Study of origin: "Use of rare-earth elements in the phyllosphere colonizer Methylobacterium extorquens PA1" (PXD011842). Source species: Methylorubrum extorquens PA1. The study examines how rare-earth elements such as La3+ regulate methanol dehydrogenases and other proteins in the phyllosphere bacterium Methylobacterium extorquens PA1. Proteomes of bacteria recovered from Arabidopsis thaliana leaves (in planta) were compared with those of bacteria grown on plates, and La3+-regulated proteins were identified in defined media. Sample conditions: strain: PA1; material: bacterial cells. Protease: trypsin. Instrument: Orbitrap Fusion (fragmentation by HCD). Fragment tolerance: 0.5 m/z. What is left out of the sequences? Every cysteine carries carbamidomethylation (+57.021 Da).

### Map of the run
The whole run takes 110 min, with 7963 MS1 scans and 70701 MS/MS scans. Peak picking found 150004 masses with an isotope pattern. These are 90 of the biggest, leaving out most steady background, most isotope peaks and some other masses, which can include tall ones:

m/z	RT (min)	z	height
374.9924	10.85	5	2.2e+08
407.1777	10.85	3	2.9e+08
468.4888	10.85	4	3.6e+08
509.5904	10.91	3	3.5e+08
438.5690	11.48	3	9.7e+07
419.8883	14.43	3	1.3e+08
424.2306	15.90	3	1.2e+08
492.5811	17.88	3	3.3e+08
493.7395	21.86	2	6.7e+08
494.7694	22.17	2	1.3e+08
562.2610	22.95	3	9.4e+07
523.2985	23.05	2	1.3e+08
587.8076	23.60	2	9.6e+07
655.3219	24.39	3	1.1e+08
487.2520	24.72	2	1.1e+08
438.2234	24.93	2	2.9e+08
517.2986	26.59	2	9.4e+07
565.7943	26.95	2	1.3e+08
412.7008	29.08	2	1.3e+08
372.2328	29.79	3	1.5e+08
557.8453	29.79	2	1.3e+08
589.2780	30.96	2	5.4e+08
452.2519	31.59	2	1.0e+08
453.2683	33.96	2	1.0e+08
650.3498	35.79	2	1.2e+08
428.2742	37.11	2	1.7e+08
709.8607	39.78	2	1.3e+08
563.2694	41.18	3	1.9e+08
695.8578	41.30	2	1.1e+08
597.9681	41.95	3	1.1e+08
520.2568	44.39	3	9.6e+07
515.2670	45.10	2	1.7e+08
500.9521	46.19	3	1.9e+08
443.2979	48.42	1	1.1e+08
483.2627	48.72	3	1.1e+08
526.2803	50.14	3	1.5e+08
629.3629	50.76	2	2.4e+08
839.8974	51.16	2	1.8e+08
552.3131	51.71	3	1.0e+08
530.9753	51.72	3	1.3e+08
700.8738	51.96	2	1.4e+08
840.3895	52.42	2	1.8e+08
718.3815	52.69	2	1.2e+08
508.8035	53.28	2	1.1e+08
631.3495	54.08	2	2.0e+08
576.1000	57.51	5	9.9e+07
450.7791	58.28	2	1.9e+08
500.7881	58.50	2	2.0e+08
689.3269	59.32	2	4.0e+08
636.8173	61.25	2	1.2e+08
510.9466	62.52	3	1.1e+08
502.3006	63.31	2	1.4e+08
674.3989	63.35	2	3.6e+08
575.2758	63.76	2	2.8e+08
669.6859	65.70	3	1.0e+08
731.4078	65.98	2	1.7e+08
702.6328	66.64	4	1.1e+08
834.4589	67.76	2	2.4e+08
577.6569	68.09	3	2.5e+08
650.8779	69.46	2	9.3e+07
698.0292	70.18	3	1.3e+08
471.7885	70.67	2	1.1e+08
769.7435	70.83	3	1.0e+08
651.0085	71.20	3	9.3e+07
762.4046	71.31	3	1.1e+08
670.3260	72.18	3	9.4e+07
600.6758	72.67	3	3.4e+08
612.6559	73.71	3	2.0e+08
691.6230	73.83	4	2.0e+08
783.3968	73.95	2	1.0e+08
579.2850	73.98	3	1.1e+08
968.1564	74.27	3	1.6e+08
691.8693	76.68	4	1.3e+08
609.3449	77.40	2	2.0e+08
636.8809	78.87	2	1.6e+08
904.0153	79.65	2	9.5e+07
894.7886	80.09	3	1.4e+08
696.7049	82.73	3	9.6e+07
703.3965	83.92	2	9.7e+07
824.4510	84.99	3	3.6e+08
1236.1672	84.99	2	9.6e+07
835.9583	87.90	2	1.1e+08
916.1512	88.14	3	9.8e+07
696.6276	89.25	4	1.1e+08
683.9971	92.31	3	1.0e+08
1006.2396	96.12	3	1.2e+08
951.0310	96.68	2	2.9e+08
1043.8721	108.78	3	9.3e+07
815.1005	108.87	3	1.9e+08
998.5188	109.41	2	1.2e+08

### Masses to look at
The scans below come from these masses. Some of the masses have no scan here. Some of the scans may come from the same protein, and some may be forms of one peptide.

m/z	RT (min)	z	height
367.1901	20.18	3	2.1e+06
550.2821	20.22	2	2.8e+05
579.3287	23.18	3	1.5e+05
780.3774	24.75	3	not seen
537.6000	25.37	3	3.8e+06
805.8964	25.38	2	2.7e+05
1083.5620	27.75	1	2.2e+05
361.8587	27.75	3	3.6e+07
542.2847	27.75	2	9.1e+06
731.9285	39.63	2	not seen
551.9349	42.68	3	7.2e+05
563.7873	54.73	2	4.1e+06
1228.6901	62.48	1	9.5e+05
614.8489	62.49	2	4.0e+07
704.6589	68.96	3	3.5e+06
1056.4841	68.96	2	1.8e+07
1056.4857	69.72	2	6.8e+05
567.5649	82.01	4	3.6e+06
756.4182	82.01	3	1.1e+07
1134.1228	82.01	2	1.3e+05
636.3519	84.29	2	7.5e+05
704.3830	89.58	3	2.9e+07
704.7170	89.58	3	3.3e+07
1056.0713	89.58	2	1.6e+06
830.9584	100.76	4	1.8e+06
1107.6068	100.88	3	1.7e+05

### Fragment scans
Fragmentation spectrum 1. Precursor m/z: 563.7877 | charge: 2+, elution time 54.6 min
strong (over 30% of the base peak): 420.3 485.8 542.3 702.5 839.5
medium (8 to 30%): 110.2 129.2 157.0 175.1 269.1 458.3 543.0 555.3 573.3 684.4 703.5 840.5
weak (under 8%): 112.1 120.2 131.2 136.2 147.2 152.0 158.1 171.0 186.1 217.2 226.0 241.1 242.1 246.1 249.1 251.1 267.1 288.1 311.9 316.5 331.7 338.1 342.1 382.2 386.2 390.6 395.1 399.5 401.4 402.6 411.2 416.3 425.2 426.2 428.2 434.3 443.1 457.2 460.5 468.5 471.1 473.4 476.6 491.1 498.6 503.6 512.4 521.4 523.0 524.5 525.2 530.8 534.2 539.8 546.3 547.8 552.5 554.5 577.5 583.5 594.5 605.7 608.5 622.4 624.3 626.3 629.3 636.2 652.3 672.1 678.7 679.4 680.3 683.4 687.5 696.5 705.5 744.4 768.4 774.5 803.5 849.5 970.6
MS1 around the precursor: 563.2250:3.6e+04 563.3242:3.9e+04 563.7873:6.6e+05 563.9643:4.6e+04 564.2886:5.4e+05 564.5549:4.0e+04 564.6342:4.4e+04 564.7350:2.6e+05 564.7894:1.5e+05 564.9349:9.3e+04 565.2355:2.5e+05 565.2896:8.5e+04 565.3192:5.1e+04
Shortlist:
1. [Carbamyl]-LMHEDVAIR, 0.85
2. something else, 0.15
Peak annotations: [(110.2, "imm. H"), (129.2, "a1"), (157.0, "b1"), (175.1, "y1"), (420.3, "y7++ or b7++"), (425.2, "b3"), (458.3, "y4"), (485.8, "y8++"), (573.3, "y5"), (684.4, "y6-H2O"), (702.5, "y6"), (703.5, "y6 isotope"), (768.4, "b6"), (839.5, "y7"), (840.5, "y7 isotope")]

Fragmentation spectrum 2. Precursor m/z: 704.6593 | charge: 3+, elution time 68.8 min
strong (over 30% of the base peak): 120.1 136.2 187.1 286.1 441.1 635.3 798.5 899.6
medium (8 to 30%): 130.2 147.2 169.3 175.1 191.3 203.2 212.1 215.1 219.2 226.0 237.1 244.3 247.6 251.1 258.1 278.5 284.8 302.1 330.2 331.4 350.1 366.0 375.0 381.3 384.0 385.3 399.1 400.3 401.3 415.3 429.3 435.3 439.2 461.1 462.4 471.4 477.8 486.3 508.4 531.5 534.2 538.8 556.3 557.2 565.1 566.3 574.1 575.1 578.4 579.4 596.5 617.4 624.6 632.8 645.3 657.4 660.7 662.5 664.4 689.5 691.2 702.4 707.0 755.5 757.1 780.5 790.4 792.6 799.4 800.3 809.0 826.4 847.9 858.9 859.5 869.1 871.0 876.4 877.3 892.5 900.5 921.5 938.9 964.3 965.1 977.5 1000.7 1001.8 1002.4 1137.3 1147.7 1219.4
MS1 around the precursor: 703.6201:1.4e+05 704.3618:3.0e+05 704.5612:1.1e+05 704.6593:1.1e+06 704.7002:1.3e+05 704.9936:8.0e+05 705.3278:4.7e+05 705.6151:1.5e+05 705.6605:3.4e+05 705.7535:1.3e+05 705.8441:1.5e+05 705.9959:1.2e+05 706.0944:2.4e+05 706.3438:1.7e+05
Shortlist:
1. ADVDYGTATAFTTYGTCGIK, 0.99
Peak annotations: [(120.1, "imm. F"), (136.2, "imm. Y"), (147.2, "y1"), (187.1, "b2"), (286.1, "b3"), (401.3, "b4"), (578.4, "y5"), (635.3, "y6"), (660.7, "y12++"), (798.5, "y7"), (799.4, "y7 isotope"), (899.6, "y8"), (900.5, "y8 isotope"), (1000.7, "y9"), (1001.8, "y9 isotope"), (1147.7, "y10")]

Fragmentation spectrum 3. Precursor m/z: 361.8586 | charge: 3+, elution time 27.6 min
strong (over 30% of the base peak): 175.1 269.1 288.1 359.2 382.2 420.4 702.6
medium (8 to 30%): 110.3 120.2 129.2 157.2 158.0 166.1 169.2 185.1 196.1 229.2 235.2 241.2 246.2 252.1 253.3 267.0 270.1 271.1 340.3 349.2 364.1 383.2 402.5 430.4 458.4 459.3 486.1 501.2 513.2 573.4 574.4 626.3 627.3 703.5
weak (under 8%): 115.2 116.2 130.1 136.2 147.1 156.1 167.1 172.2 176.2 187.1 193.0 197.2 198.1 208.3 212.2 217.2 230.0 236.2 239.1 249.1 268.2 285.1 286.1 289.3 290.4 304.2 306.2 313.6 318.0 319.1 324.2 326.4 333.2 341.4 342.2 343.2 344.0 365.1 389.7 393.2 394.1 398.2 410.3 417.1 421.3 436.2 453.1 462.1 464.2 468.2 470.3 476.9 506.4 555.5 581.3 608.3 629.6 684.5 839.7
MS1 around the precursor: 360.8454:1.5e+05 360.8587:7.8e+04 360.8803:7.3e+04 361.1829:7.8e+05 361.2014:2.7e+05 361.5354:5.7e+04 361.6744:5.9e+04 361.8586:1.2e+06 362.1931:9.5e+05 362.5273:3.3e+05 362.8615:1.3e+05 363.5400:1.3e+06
Against scan 1, this peptide measures about 43.01 Da lighter. Recurring here: scan 1's y1, y4, y5 and y6. Moved by the same mass: scan 1's b3 to 382.2.
Shortlist:
1. LMHEDVAIR, 0.99
Peak annotations: [(175.1, "y1"), (288.1, "y2"), (313.6, "b5++"), (359.2, "y3"), (382.2, "b3"), (420.4, "y7++"), (458.4, "y4"), (459.3, "y4 isotope"), (573.4, "y5"), (626.3, "b5"), (627.3, "b5 isotope"), (702.6, "y6"), (703.5, "y6 isotope")]

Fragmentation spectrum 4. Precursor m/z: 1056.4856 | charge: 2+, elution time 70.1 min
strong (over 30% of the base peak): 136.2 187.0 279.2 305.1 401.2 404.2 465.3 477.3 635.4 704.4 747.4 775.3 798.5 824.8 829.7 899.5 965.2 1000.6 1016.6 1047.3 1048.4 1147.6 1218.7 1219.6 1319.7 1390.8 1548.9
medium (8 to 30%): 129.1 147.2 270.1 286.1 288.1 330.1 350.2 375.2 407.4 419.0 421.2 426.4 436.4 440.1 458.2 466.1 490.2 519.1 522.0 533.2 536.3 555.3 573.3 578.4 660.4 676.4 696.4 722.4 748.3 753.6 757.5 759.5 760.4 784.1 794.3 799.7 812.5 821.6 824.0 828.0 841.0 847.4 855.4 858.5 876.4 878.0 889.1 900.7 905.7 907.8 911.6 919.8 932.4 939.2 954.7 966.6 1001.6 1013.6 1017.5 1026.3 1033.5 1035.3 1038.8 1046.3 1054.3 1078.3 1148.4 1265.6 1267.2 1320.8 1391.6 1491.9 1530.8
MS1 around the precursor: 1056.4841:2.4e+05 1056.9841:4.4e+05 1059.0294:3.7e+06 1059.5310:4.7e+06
Same neutral mass as scan 2, in a different charge state. Recurring here: that scan's y1, y5, y6, y7, y8, y9, y10 and y12++.
Shortlist:
1. ADVDYGTATAFTTYGTCGIK, 0.99
Peak annotations: [(129.1, "y1-H2O"), (136.2, "imm. Y"), (147.2, "y1"), (187.0, "b2"), (286.1, "b3"), (401.2, "b4"), (477.3, "y4"), (536.3, "a5"), (578.4, "y5"), (635.4, "y6"), (660.4, "y12++"), (704.4, "b7-H2O"), (722.4, "b7"), (775.3, "b8-H2O or y15++"), (798.5, "y7"), (876.4, "b9-H2O"), (899.5, "y8"), (900.7, "y8 isotope"), (1000.6, "y9"), (1001.6, "y9 isotope"), (1047.3, "precursor-H2O++"), (1147.6, "y10"), (1148.4, "y10 isotope"), (1218.7, "y11"), (1219.6, "y11 isotope"), (1319.7, "y12"), (1320.8, "y12 isotope"), (1390.8, "y13"), (1491.9, "y14"), (1530.8, "y15-H2O"), (1548.9, "y15")]

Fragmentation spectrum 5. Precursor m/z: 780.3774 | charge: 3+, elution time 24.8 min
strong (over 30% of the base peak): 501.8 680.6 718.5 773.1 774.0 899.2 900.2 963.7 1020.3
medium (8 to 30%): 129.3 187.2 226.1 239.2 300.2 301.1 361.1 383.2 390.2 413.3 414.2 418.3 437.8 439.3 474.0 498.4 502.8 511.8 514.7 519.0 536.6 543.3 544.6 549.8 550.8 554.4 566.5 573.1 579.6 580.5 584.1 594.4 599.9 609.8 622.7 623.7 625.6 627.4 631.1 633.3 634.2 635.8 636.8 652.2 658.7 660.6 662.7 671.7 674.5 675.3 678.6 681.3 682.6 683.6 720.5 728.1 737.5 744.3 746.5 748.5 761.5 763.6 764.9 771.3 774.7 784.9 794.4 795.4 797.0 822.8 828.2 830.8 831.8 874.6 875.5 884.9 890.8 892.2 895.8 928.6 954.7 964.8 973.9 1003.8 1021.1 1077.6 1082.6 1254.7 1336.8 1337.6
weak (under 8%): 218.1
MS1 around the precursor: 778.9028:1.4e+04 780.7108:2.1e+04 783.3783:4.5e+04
Shortlist:
1. GEILEHDPMAQDKKAQEEGGR isolated at M+1, 0.99
Peak annotations: [(187.2, "b2"), (300.2, "b3"), (413.3, "b4"), (418.3, "y4"), (501.8, "y9++"), (511.8, "b9++"), (675.3, "y6"), (680.6, "y18+++"), (718.5, "y19+++"), (746.5, "y7"), (773.1, "y14++"), (794.4, "b7"), (795.4, "b7 isotope"), (797.0, "b14++"), (830.8, "y15++"), (874.6, "y8"), (875.5, "y8 isotope"), (899.2, "y16++"), (963.7, "y17++"), (1020.3, "y18++"), (1082.6, "b20++"), (1336.8, "b12")]

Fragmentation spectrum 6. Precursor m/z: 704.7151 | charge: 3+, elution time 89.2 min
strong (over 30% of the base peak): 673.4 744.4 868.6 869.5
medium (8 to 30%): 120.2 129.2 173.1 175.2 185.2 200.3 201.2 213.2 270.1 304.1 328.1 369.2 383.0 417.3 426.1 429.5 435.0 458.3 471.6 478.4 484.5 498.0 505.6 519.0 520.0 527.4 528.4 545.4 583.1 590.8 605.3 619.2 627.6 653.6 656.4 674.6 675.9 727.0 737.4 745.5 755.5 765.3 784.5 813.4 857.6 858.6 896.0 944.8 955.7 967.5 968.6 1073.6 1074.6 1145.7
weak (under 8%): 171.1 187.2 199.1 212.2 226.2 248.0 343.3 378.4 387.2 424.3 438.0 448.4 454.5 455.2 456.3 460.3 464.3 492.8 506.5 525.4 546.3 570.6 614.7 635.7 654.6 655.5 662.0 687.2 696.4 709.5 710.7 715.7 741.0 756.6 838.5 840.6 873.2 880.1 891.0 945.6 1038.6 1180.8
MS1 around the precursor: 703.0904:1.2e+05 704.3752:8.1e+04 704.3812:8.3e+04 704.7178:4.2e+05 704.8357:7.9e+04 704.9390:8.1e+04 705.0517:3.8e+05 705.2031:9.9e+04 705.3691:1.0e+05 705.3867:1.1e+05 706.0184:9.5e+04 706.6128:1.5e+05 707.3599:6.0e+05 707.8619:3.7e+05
Shortlist:
1. KPEIDATLVAESIAQQLER isolated at M+1, 0.90
Peak annotations: [(175.2, "y1"), (226.2, "b2"), (304.1, "y2"), (378.4, "b7++"), (417.3, "y3"), (429.5, "y7++"), (435.0, "b8++"), (484.5, "b9++"), (527.4, "y4-H2O"), (545.4, "y4"), (546.3, "y4 isotope"), (656.4, "y5-NH3"), (673.4, "y5"), (674.6, "y5 isotope"), (744.4, "y6"), (745.5, "y6 isotope"), (755.5, "b7"), (756.6, "b7 isotope"), (857.6, "y7"), (868.6, "b8"), (967.5, "b9"), (1038.6, "b10"), (1073.6, "y9"), (1074.6, "y9 isotope")]

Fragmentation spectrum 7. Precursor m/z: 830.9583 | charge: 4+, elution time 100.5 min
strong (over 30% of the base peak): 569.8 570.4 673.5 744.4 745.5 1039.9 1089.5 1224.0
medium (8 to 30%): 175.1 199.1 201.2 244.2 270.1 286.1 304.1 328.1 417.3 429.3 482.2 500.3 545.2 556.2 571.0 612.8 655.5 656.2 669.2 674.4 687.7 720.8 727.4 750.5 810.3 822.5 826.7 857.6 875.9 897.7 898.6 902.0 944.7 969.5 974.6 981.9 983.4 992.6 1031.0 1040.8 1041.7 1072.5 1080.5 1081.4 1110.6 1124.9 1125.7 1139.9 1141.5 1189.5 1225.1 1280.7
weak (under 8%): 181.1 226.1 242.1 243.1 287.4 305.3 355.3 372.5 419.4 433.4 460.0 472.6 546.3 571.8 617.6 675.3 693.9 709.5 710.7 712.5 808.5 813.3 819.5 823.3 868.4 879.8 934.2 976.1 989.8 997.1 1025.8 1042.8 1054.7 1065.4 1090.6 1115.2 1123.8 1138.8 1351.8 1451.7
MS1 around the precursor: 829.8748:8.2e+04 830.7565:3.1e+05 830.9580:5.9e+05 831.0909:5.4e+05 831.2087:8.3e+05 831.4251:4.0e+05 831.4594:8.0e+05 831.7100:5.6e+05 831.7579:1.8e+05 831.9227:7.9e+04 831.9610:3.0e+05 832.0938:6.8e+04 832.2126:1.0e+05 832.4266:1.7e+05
Shortlist:
1. ADVTINIVEVRKPEIDATLVAESIAQQLER, 0.99
Peak annotations: [(175.1, "y1"), (286.1, "b3"), (304.1, "y2"), (417.3, "y3"), (429.3, "y7++"), (500.3, "b5"), (545.2, "y4"), (546.3, "y4 isotope"), (655.5, "y5-H2O"), (673.5, "y5"), (674.4, "y5 isotope"), (727.4, "b7"), (744.4, "y6"), (745.5, "y6 isotope"), (808.5, "b8-H2O"), (822.5, "y15++ or b23+++"), (857.6, "y7"), (944.7, "y8"), (983.4, "b18++ or y18-H2O++"), (1039.9, "b19++"), (1054.7, "b10"), (1089.5, "b20++"), (1124.9, "b21++"), (1189.5, "b22++"), (1224.0, "b23-H2O++")]

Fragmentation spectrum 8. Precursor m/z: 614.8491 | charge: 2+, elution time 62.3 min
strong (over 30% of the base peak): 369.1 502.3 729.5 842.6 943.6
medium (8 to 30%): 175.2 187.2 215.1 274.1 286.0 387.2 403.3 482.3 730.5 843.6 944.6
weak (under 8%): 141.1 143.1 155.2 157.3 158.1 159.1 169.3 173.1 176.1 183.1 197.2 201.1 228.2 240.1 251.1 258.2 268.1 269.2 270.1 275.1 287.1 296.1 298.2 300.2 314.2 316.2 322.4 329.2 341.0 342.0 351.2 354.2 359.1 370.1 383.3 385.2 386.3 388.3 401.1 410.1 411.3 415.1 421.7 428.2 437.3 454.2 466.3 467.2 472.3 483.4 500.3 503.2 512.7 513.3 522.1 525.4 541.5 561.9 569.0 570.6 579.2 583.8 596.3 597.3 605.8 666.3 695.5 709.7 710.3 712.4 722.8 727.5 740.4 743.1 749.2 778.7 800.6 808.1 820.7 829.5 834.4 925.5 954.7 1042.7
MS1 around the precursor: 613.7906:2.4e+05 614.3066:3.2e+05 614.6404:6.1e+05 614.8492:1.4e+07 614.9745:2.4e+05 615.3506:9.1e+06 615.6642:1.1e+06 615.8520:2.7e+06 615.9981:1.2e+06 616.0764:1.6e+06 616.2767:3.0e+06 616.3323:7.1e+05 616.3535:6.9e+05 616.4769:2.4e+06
Compared with scan 7, the neutral mass is about 2092.12 Da lighter. The peaks in common include scan 7's b3, b5, b7 and y1.
Shortlist:
1. ADVTINIVEVR, 0.99
Peak annotations: [(159.1, "a2"), (175.2, "y1"), (187.2, "b2"), (258.2, "a3"), (274.1, "y2"), (286.0, "b3"), (369.1, "b4-H2O"), (370.1, "b4-H2O isotope"), (385.2, "y3-H2O"), (386.3, "y3-NH3"), (387.2, "b4"), (388.3, "b4 isotope"), (403.3, "y3"), (482.3, "b5-H2O"), (483.4, "b5-H2O isotope"), (500.3, "b5"), (502.3, "y4"), (503.2, "y4 isotope"), (596.3, "b6-H2O"), (597.3, "b6-NH3"), (712.4, "y6-NH3"), (727.5, "b7"), (729.5, "y6"), (730.5, "y6 isotope"), (842.6, "y7"), (843.6, "y7 isotope"), (943.6, "y8"), (944.6, "y8 isotope"), (1042.7, "y9")]

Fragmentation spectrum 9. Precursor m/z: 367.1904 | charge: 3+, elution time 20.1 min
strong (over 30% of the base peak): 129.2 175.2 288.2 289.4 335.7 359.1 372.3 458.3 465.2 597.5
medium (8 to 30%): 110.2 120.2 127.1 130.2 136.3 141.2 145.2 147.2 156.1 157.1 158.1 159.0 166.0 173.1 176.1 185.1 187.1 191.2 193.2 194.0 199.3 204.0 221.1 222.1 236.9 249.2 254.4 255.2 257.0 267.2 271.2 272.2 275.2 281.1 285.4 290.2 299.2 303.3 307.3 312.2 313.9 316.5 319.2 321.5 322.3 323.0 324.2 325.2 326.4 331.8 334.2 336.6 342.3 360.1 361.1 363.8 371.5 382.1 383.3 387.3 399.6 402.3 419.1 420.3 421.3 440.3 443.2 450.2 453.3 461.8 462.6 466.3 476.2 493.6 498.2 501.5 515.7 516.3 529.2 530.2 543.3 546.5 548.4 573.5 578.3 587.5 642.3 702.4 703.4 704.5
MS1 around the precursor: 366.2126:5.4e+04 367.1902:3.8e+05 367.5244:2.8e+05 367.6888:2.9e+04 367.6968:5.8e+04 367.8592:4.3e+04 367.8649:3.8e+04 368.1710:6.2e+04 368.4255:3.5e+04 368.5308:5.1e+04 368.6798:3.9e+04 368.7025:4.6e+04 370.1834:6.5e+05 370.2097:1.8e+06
Relative to scan 3, the neutral mass is about 16.00 Da heavier. Shared peaks include scan 3's y1, y2, y3, y4, y6 and y7++. Shifted by that mass: that scan's b5 to 642.3.
Shortlist:
1. LM[Oxidation]HEDVAIR, 0.99
Peak annotations: [(175.2, "y1"), (288.2, "y2"), (359.1, "y3"), (360.1, "y3 isotope"), (420.3, "y7++"), (458.3, "y4"), (642.3, "b5"), (702.4, "y6"), (703.4, "y6 isotope")]

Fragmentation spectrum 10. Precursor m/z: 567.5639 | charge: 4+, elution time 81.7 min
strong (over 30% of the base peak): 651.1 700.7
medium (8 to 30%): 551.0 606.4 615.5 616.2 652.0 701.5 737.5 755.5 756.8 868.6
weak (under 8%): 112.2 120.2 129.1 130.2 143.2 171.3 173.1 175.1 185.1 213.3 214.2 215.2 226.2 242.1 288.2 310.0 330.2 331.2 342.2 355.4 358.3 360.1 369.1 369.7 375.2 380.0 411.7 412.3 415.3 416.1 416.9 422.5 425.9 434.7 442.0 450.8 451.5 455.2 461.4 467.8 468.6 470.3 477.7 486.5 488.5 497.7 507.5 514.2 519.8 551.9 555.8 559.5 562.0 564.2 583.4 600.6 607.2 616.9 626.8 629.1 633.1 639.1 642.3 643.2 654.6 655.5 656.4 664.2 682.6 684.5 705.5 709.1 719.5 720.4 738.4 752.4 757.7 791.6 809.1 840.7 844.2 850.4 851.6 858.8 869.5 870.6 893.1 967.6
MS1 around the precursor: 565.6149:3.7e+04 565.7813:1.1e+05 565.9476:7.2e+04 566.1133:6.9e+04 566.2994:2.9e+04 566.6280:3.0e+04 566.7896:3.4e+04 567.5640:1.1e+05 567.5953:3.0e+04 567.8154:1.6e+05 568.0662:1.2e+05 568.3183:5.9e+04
Shortlist:
1. KPEIDATLVAESIAQQLERR, 0.99
Peak annotations: [(331.2, "y2"), (355.4, "b3"), (507.5, "y8++"), (551.0, "y9++"), (606.4, "y10-H2O++"), (615.5, "y10++"), (651.1, "y11++"), (654.6, "b6"), (655.5, "b6 isotope"), (700.7, "y12++"), (737.5, "b7-H2O"), (738.4, "b7-H2O isotope"), (755.5, "b7"), (868.6, "b8"), (869.5, "b8 isotope"), (967.6, "b9")]

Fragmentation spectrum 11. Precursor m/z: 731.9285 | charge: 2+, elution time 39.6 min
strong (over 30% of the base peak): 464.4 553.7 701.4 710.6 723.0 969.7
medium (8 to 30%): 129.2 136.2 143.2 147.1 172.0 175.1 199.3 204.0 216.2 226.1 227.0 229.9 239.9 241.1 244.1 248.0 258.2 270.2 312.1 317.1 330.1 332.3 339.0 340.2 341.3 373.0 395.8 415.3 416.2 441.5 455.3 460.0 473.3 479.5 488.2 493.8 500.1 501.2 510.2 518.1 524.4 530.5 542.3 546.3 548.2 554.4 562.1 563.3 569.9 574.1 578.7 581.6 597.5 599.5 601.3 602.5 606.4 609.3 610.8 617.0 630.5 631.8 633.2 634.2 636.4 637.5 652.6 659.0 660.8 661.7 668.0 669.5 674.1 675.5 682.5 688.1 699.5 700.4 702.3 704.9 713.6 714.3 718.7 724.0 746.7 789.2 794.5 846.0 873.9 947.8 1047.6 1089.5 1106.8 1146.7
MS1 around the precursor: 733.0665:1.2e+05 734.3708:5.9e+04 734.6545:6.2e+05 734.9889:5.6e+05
Shortlist:
1. [Carbamyl]-VTIHSGRPGVVIGK, 0.85
2. something else, 0.15
Peak annotations: [(143.2, "b1"), (147.1, "y1"), (204.0, "y2"), (216.2, "a2"), (226.1, "b2-H2O"), (244.1, "b2"), (317.1, "y3"), (416.2, "y4"), (553.7, "y11++"), (563.3, "b5-H2O"), (669.5, "y7"), (723.0, "precursor-H2O++"), (794.5, "b7"), (969.7, "y10"), (1047.6, "b10"), (1106.8, "y11"), (1146.7, "b11")]

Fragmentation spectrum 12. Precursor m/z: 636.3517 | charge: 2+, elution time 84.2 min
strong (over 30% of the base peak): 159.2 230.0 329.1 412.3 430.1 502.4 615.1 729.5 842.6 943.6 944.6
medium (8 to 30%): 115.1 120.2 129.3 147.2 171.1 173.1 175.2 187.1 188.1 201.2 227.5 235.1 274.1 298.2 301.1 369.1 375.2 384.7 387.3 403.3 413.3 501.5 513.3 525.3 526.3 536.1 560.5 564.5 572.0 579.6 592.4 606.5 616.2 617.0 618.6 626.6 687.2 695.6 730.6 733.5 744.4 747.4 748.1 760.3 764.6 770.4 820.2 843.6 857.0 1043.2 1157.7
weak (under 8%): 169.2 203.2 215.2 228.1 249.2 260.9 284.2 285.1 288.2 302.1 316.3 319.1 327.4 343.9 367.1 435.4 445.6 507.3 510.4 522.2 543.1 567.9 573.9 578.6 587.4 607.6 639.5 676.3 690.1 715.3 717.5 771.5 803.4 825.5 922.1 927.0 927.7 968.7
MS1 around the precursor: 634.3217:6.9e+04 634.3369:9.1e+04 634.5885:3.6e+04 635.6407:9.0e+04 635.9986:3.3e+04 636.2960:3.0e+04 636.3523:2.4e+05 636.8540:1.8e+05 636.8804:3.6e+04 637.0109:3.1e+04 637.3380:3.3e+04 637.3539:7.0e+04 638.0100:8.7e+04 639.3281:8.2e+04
Relative to scan 8, this peptide measures about 43.01 Da heavier. The peaks in common include scan 8's y1, y2, y3, y4, y6, y7 and y8. Moved by the same mass: that scan's b2 to 230.0, b3 to 329.1, b4 to 430.1, b7 to 770.4.
Shortlist:
1. [Carbamyl]-ADVTINIVEVR, 0.90
Peak annotations: [(115.1, "b1"), (175.2, "y1"), (230.0, "b2"), (274.1, "y2"), (301.1, "a3"), (329.1, "b3"), (403.3, "y3"), (412.3, "b4-H2O"), (413.3, "b4-H2O isotope"), (430.1, "b4"), (502.4, "y4"), (525.3, "b5-H2O"), (579.6, "y10++"), (729.5, "y6"), (730.6, "y6 isotope"), (770.4, "b7"), (825.5, "y7-NH3"), (842.6, "y7"), (843.6, "y7 isotope"), (943.6, "y8"), (944.6, "y8 isotope"), (1157.7, "y10")]

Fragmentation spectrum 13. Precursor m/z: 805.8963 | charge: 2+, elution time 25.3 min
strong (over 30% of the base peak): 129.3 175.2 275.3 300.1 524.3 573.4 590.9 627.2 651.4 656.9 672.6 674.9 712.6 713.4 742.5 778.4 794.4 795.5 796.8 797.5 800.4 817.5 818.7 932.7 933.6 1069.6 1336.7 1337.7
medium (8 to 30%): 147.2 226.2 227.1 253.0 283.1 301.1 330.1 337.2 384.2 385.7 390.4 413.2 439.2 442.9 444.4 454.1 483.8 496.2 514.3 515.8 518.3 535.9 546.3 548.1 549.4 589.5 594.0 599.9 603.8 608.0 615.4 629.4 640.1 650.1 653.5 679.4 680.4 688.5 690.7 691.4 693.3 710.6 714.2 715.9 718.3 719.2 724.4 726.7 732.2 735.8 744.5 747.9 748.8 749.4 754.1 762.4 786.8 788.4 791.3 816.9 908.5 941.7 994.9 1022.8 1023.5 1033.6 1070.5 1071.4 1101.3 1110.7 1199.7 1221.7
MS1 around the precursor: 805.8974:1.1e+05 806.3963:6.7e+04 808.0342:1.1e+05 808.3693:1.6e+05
Shortlist:
1. GEILEHDPMAQDKK, 0.99
Peak annotations: [(147.2, "y1"), (275.3, "y2"), (300.1, "b3"), (390.4, "y3"), (413.2, "b4"), (514.3, "a5"), (518.3, "y4"), (524.3, "b5-H2O"), (589.5, "y5"), (599.9, "y10++"), (651.4, "a6"), (679.4, "b6"), (794.4, "b7"), (795.5, "b7 isotope"), (796.8, "precursor-H2O++"), (817.5, "y7"), (932.7, "y8"), (1069.6, "y9"), (1070.5, "y9 isotope"), (1221.7, "b11"), (1336.7, "b12"), (1337.7, "b12 isotope")]

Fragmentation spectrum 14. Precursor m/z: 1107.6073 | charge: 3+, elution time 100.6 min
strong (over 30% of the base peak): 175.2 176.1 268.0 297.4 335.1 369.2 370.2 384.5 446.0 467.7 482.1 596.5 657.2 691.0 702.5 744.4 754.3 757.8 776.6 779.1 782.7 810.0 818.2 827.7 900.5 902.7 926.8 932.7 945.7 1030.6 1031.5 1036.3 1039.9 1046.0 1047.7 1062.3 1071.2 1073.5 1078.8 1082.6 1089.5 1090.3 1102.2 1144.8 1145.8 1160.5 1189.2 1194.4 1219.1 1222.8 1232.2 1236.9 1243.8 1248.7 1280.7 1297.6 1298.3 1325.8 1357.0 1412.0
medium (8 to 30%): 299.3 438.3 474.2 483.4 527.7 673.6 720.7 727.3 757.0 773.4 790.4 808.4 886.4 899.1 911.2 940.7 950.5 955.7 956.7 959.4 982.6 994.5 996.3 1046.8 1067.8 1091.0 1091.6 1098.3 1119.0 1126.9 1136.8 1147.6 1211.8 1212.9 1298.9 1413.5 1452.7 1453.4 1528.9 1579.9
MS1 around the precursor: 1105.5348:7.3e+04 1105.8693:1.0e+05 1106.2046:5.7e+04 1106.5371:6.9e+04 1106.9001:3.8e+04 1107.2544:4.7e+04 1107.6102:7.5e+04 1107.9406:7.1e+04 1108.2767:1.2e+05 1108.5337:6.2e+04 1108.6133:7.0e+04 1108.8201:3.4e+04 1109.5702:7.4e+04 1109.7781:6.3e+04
Same neutral mass as scan 7, in a different charge state and at about the same time. The peaks in common include scan 7's b19++, b20++, b22++, y1, y5 and y6.
Shortlist:
1. ADVTINIVEVRKPEIDATLVAESIAQQLER, 0.99
Peak annotations: [(175.2, "y1"), (673.6, "y5"), (727.3, "b7 or y6-NH3"), (744.4, "y6"), (808.4, "b8-H2O"), (932.7, "b17++"), (955.7, "b9"), (1039.9, "b19++"), (1046.0, "y28+++"), (1073.5, "y9"), (1089.5, "b20++"), (1144.8, "y10"), (1145.8, "y10 isotope"), (1189.2, "b22++"), (1243.8, "y11"), (1248.7, "y22++"), (1357.0, "y12"), (1452.7, "b27++"), (1528.9, "y14")]

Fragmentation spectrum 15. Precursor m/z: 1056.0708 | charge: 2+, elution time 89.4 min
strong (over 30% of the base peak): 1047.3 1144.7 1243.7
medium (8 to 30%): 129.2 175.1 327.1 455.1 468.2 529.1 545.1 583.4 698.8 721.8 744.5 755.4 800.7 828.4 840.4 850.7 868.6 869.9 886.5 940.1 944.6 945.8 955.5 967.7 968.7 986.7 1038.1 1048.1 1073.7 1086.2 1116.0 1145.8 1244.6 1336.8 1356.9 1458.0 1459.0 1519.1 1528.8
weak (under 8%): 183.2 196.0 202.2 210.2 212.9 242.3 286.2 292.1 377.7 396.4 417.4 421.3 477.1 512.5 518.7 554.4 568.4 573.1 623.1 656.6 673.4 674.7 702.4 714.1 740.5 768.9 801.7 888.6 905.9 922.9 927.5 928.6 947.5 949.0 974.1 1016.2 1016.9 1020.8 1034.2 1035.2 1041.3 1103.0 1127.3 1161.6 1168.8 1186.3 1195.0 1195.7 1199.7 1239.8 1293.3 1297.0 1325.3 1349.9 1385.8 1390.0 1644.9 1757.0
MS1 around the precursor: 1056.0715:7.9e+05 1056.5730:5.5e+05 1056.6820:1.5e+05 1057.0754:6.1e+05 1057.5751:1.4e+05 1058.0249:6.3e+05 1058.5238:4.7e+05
Relative to scan 10, the neutral mass is about 156.10 Da lighter. Recurring here: that scan's b7, b8 and b9. Shifted by that mass: scan 10's y2 to 175.1 (y1 here).
Shortlist:
1. KPEIDATLVAESIAQQLER, 0.99
Peak annotations: [(175.1, "y1"), (286.2, "y2-H2O"), (327.1, "a3"), (417.4, "y3"), (468.2, "b4"), (545.1, "y4"), (583.4, "b5"), (673.4, "y5"), (744.5, "y6"), (755.4, "b7"), (850.7, "b8-H2O"), (868.6, "b8"), (927.5, "y8-NH3"), (944.6, "y8"), (967.7, "b9"), (1047.3, "precursor-H2O++"), (1073.7, "y9"), (1144.7, "y10"), (1145.8, "y10 isotope"), (1243.7, "y11"), (1244.6, "y11 isotope"), (1349.9, "b13-H2O"), (1356.9, "y12"), (1458.0, "y13"), (1459.0, "y13 isotope"), (1528.8, "y14"), (1757.0, "y16")]

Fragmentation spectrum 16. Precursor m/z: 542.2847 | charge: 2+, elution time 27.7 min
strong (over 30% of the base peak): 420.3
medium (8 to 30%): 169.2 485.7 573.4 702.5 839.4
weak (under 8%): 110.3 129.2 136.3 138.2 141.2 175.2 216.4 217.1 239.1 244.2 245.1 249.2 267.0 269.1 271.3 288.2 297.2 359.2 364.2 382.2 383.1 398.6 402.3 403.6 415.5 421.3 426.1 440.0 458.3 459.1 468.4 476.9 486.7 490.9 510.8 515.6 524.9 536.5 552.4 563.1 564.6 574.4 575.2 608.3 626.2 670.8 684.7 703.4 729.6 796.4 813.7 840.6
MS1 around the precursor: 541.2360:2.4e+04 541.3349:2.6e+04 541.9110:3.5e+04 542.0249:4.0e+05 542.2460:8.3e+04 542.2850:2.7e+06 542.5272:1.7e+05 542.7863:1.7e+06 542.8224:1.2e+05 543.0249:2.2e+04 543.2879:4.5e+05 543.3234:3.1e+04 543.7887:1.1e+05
Same neutral mass as scan 3, at another charge and at about the same time. Shared peaks include that scan's b3, y1, y3, y4, y5, y6 and y7++.
Shortlist:
1. LMHEDVAIR, 0.99
Peak annotations: [(175.2, "y1"), (217.1, "a2"), (359.2, "y3"), (364.2, "b3-H2O"), (382.2, "b3"), (383.1, "b3 isotope"), (420.3, "y7++"), (458.3, "y4"), (459.1, "y4 isotope"), (485.7, "y8++"), (573.4, "y5"), (574.4, "y5 isotope"), (702.5, "y6"), (703.4, "y6 isotope"), (796.4, "b7"), (839.4, "y7"), (840.6, "y7 isotope")]

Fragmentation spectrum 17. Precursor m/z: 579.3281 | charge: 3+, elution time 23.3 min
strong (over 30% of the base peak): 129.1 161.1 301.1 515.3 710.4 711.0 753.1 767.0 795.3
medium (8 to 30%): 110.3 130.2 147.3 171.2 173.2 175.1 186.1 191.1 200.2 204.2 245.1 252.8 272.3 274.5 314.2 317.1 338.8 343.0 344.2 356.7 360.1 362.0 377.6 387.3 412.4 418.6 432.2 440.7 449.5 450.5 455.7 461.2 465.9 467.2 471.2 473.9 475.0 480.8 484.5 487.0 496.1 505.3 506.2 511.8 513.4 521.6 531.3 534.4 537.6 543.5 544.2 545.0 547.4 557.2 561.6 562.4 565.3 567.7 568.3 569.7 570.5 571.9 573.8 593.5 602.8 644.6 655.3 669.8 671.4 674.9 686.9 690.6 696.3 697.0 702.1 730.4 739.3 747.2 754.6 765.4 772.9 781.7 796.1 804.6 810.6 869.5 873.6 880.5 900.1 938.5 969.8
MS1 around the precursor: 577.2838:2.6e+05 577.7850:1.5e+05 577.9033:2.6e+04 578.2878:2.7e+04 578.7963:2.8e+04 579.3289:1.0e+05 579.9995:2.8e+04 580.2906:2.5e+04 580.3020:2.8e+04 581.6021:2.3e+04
Shortlist:
1. CRVTIHSGRPGVVIGK, 0.75
2. something else, 0.25
Peak annotations: [(129.1, "y1-H2O"), (204.2, "y2"), (317.1, "y3 or b2"), (515.3, "y5"), (534.4, "b9++"), (710.4, "y14++ or b13++"), (767.0, "b14++"), (795.3, "b15++")]

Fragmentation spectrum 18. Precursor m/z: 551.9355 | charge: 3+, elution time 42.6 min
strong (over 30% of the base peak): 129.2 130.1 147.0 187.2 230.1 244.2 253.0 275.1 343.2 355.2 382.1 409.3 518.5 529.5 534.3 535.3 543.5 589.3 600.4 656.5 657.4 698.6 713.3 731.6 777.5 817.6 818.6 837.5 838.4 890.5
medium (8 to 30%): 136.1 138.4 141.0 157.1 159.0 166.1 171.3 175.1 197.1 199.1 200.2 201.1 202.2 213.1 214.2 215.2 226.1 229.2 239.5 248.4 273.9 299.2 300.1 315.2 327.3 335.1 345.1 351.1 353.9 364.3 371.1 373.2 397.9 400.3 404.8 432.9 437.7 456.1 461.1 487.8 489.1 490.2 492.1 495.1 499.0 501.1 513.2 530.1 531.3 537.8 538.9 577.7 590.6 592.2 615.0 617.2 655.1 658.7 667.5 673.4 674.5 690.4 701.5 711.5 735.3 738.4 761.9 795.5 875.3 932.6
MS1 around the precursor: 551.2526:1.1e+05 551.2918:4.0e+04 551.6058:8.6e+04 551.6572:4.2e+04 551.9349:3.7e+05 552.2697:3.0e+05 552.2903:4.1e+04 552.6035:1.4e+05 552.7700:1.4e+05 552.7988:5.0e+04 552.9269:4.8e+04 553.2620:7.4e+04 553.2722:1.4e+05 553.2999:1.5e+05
Against scan 13, this peptide measures about 43.01 Da heavier. Shared peaks include that scan's y1, y2, y5, y7 and y8. Moved by the same mass: scan 13's b3 to 343.2, b4 to 456.1, b7 to 837.5.
Shortlist:
1. [Carbamyl]-GEILEHDPMAQDKK, 0.85
2. something else, 0.15
Peak annotations: [(129.2, "y1-H2O"), (147.0, "y1"), (230.1, "b2"), (275.1, "y2"), (315.2, "a3"), (343.2, "b3"), (409.3, "y7++"), (456.1, "b4"), (589.3, "y5"), (656.5, "y11++"), (690.4, "b12++"), (713.3, "y12++"), (777.5, "y13++"), (817.6, "y7"), (818.6, "y7 isotope"), (837.5, "b7"), (932.6, "y8")]

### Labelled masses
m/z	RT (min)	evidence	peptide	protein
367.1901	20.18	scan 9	LM[Oxidation]HEDVAIR	rpsC
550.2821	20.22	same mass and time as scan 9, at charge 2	LM[Oxidation]HEDVAIR	rpsC
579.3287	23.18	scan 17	CRVTIHSGRPGVVIGK (uncertain)	rpsC, if the peptide is right
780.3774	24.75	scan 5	GEILEHDPMAQDKKAQEEGGR isolated at M+1	rpsC
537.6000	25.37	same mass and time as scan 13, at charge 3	GEILEHDPMAQDKK	rpsC
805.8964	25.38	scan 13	GEILEHDPMAQDKK	rpsC
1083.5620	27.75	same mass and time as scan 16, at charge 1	LMHEDVAIR	rpsC
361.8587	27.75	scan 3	LMHEDVAIR	rpsC
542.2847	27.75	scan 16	LMHEDVAIR	rpsC
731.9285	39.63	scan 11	[Carbamyl]-VTIHSGRPGVVIGK	rpsC
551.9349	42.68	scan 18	[Carbamyl]-GEILEHDPMAQDKK	rpsC
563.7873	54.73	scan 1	[Carbamyl]-LMHEDVAIR	rpsC
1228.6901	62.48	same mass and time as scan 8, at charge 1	ADVTINIVEVR	rpsC
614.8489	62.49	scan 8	ADVTINIVEVR	rpsC
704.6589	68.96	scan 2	ADVDYGTATAFTTYGTCGIK	rpsC
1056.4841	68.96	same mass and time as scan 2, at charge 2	ADVDYGTATAFTTYGTCGIK	rpsC
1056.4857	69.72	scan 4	ADVDYGTATAFTTYGTCGIK	rpsC
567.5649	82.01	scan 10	KPEIDATLVAESIAQQLERR	rpsC
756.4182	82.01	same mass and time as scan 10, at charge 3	KPEIDATLVAESIAQQLERR	rpsC
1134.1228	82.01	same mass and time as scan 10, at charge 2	KPEIDATLVAESIAQQLERR	rpsC
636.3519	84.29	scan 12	[Carbamyl]-ADVTINIVEVR	rpsC
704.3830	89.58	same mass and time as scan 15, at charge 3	KPEIDATLVAESIAQQLER	rpsC
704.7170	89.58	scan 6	KPEIDATLVAESIAQQLER isolated at M+1	rpsC
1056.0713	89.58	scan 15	KPEIDATLVAESIAQQLER	rpsC
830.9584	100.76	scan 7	ADVTINIVEVRKPEIDATLVAESIAQQLER	rpsC
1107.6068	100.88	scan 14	ADVTINIVEVRKPEIDATLVAESIAQQLER	rpsC

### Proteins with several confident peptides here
- Scans 1, 2, 3, 4, 5, 6, 7, 8, 9, 10, 11, 12, 13, 14, 15, 16 and 18: 9 peptides of Small ribosomal subunit protein uS3 (rpsC, A0A1S1P4Z3, Methylorubrum extorquens). These scans cover residues 32-40, 66-79, 97-127, 180-199 and 205-225 of its 248 residues. Scan 17 may belong here too.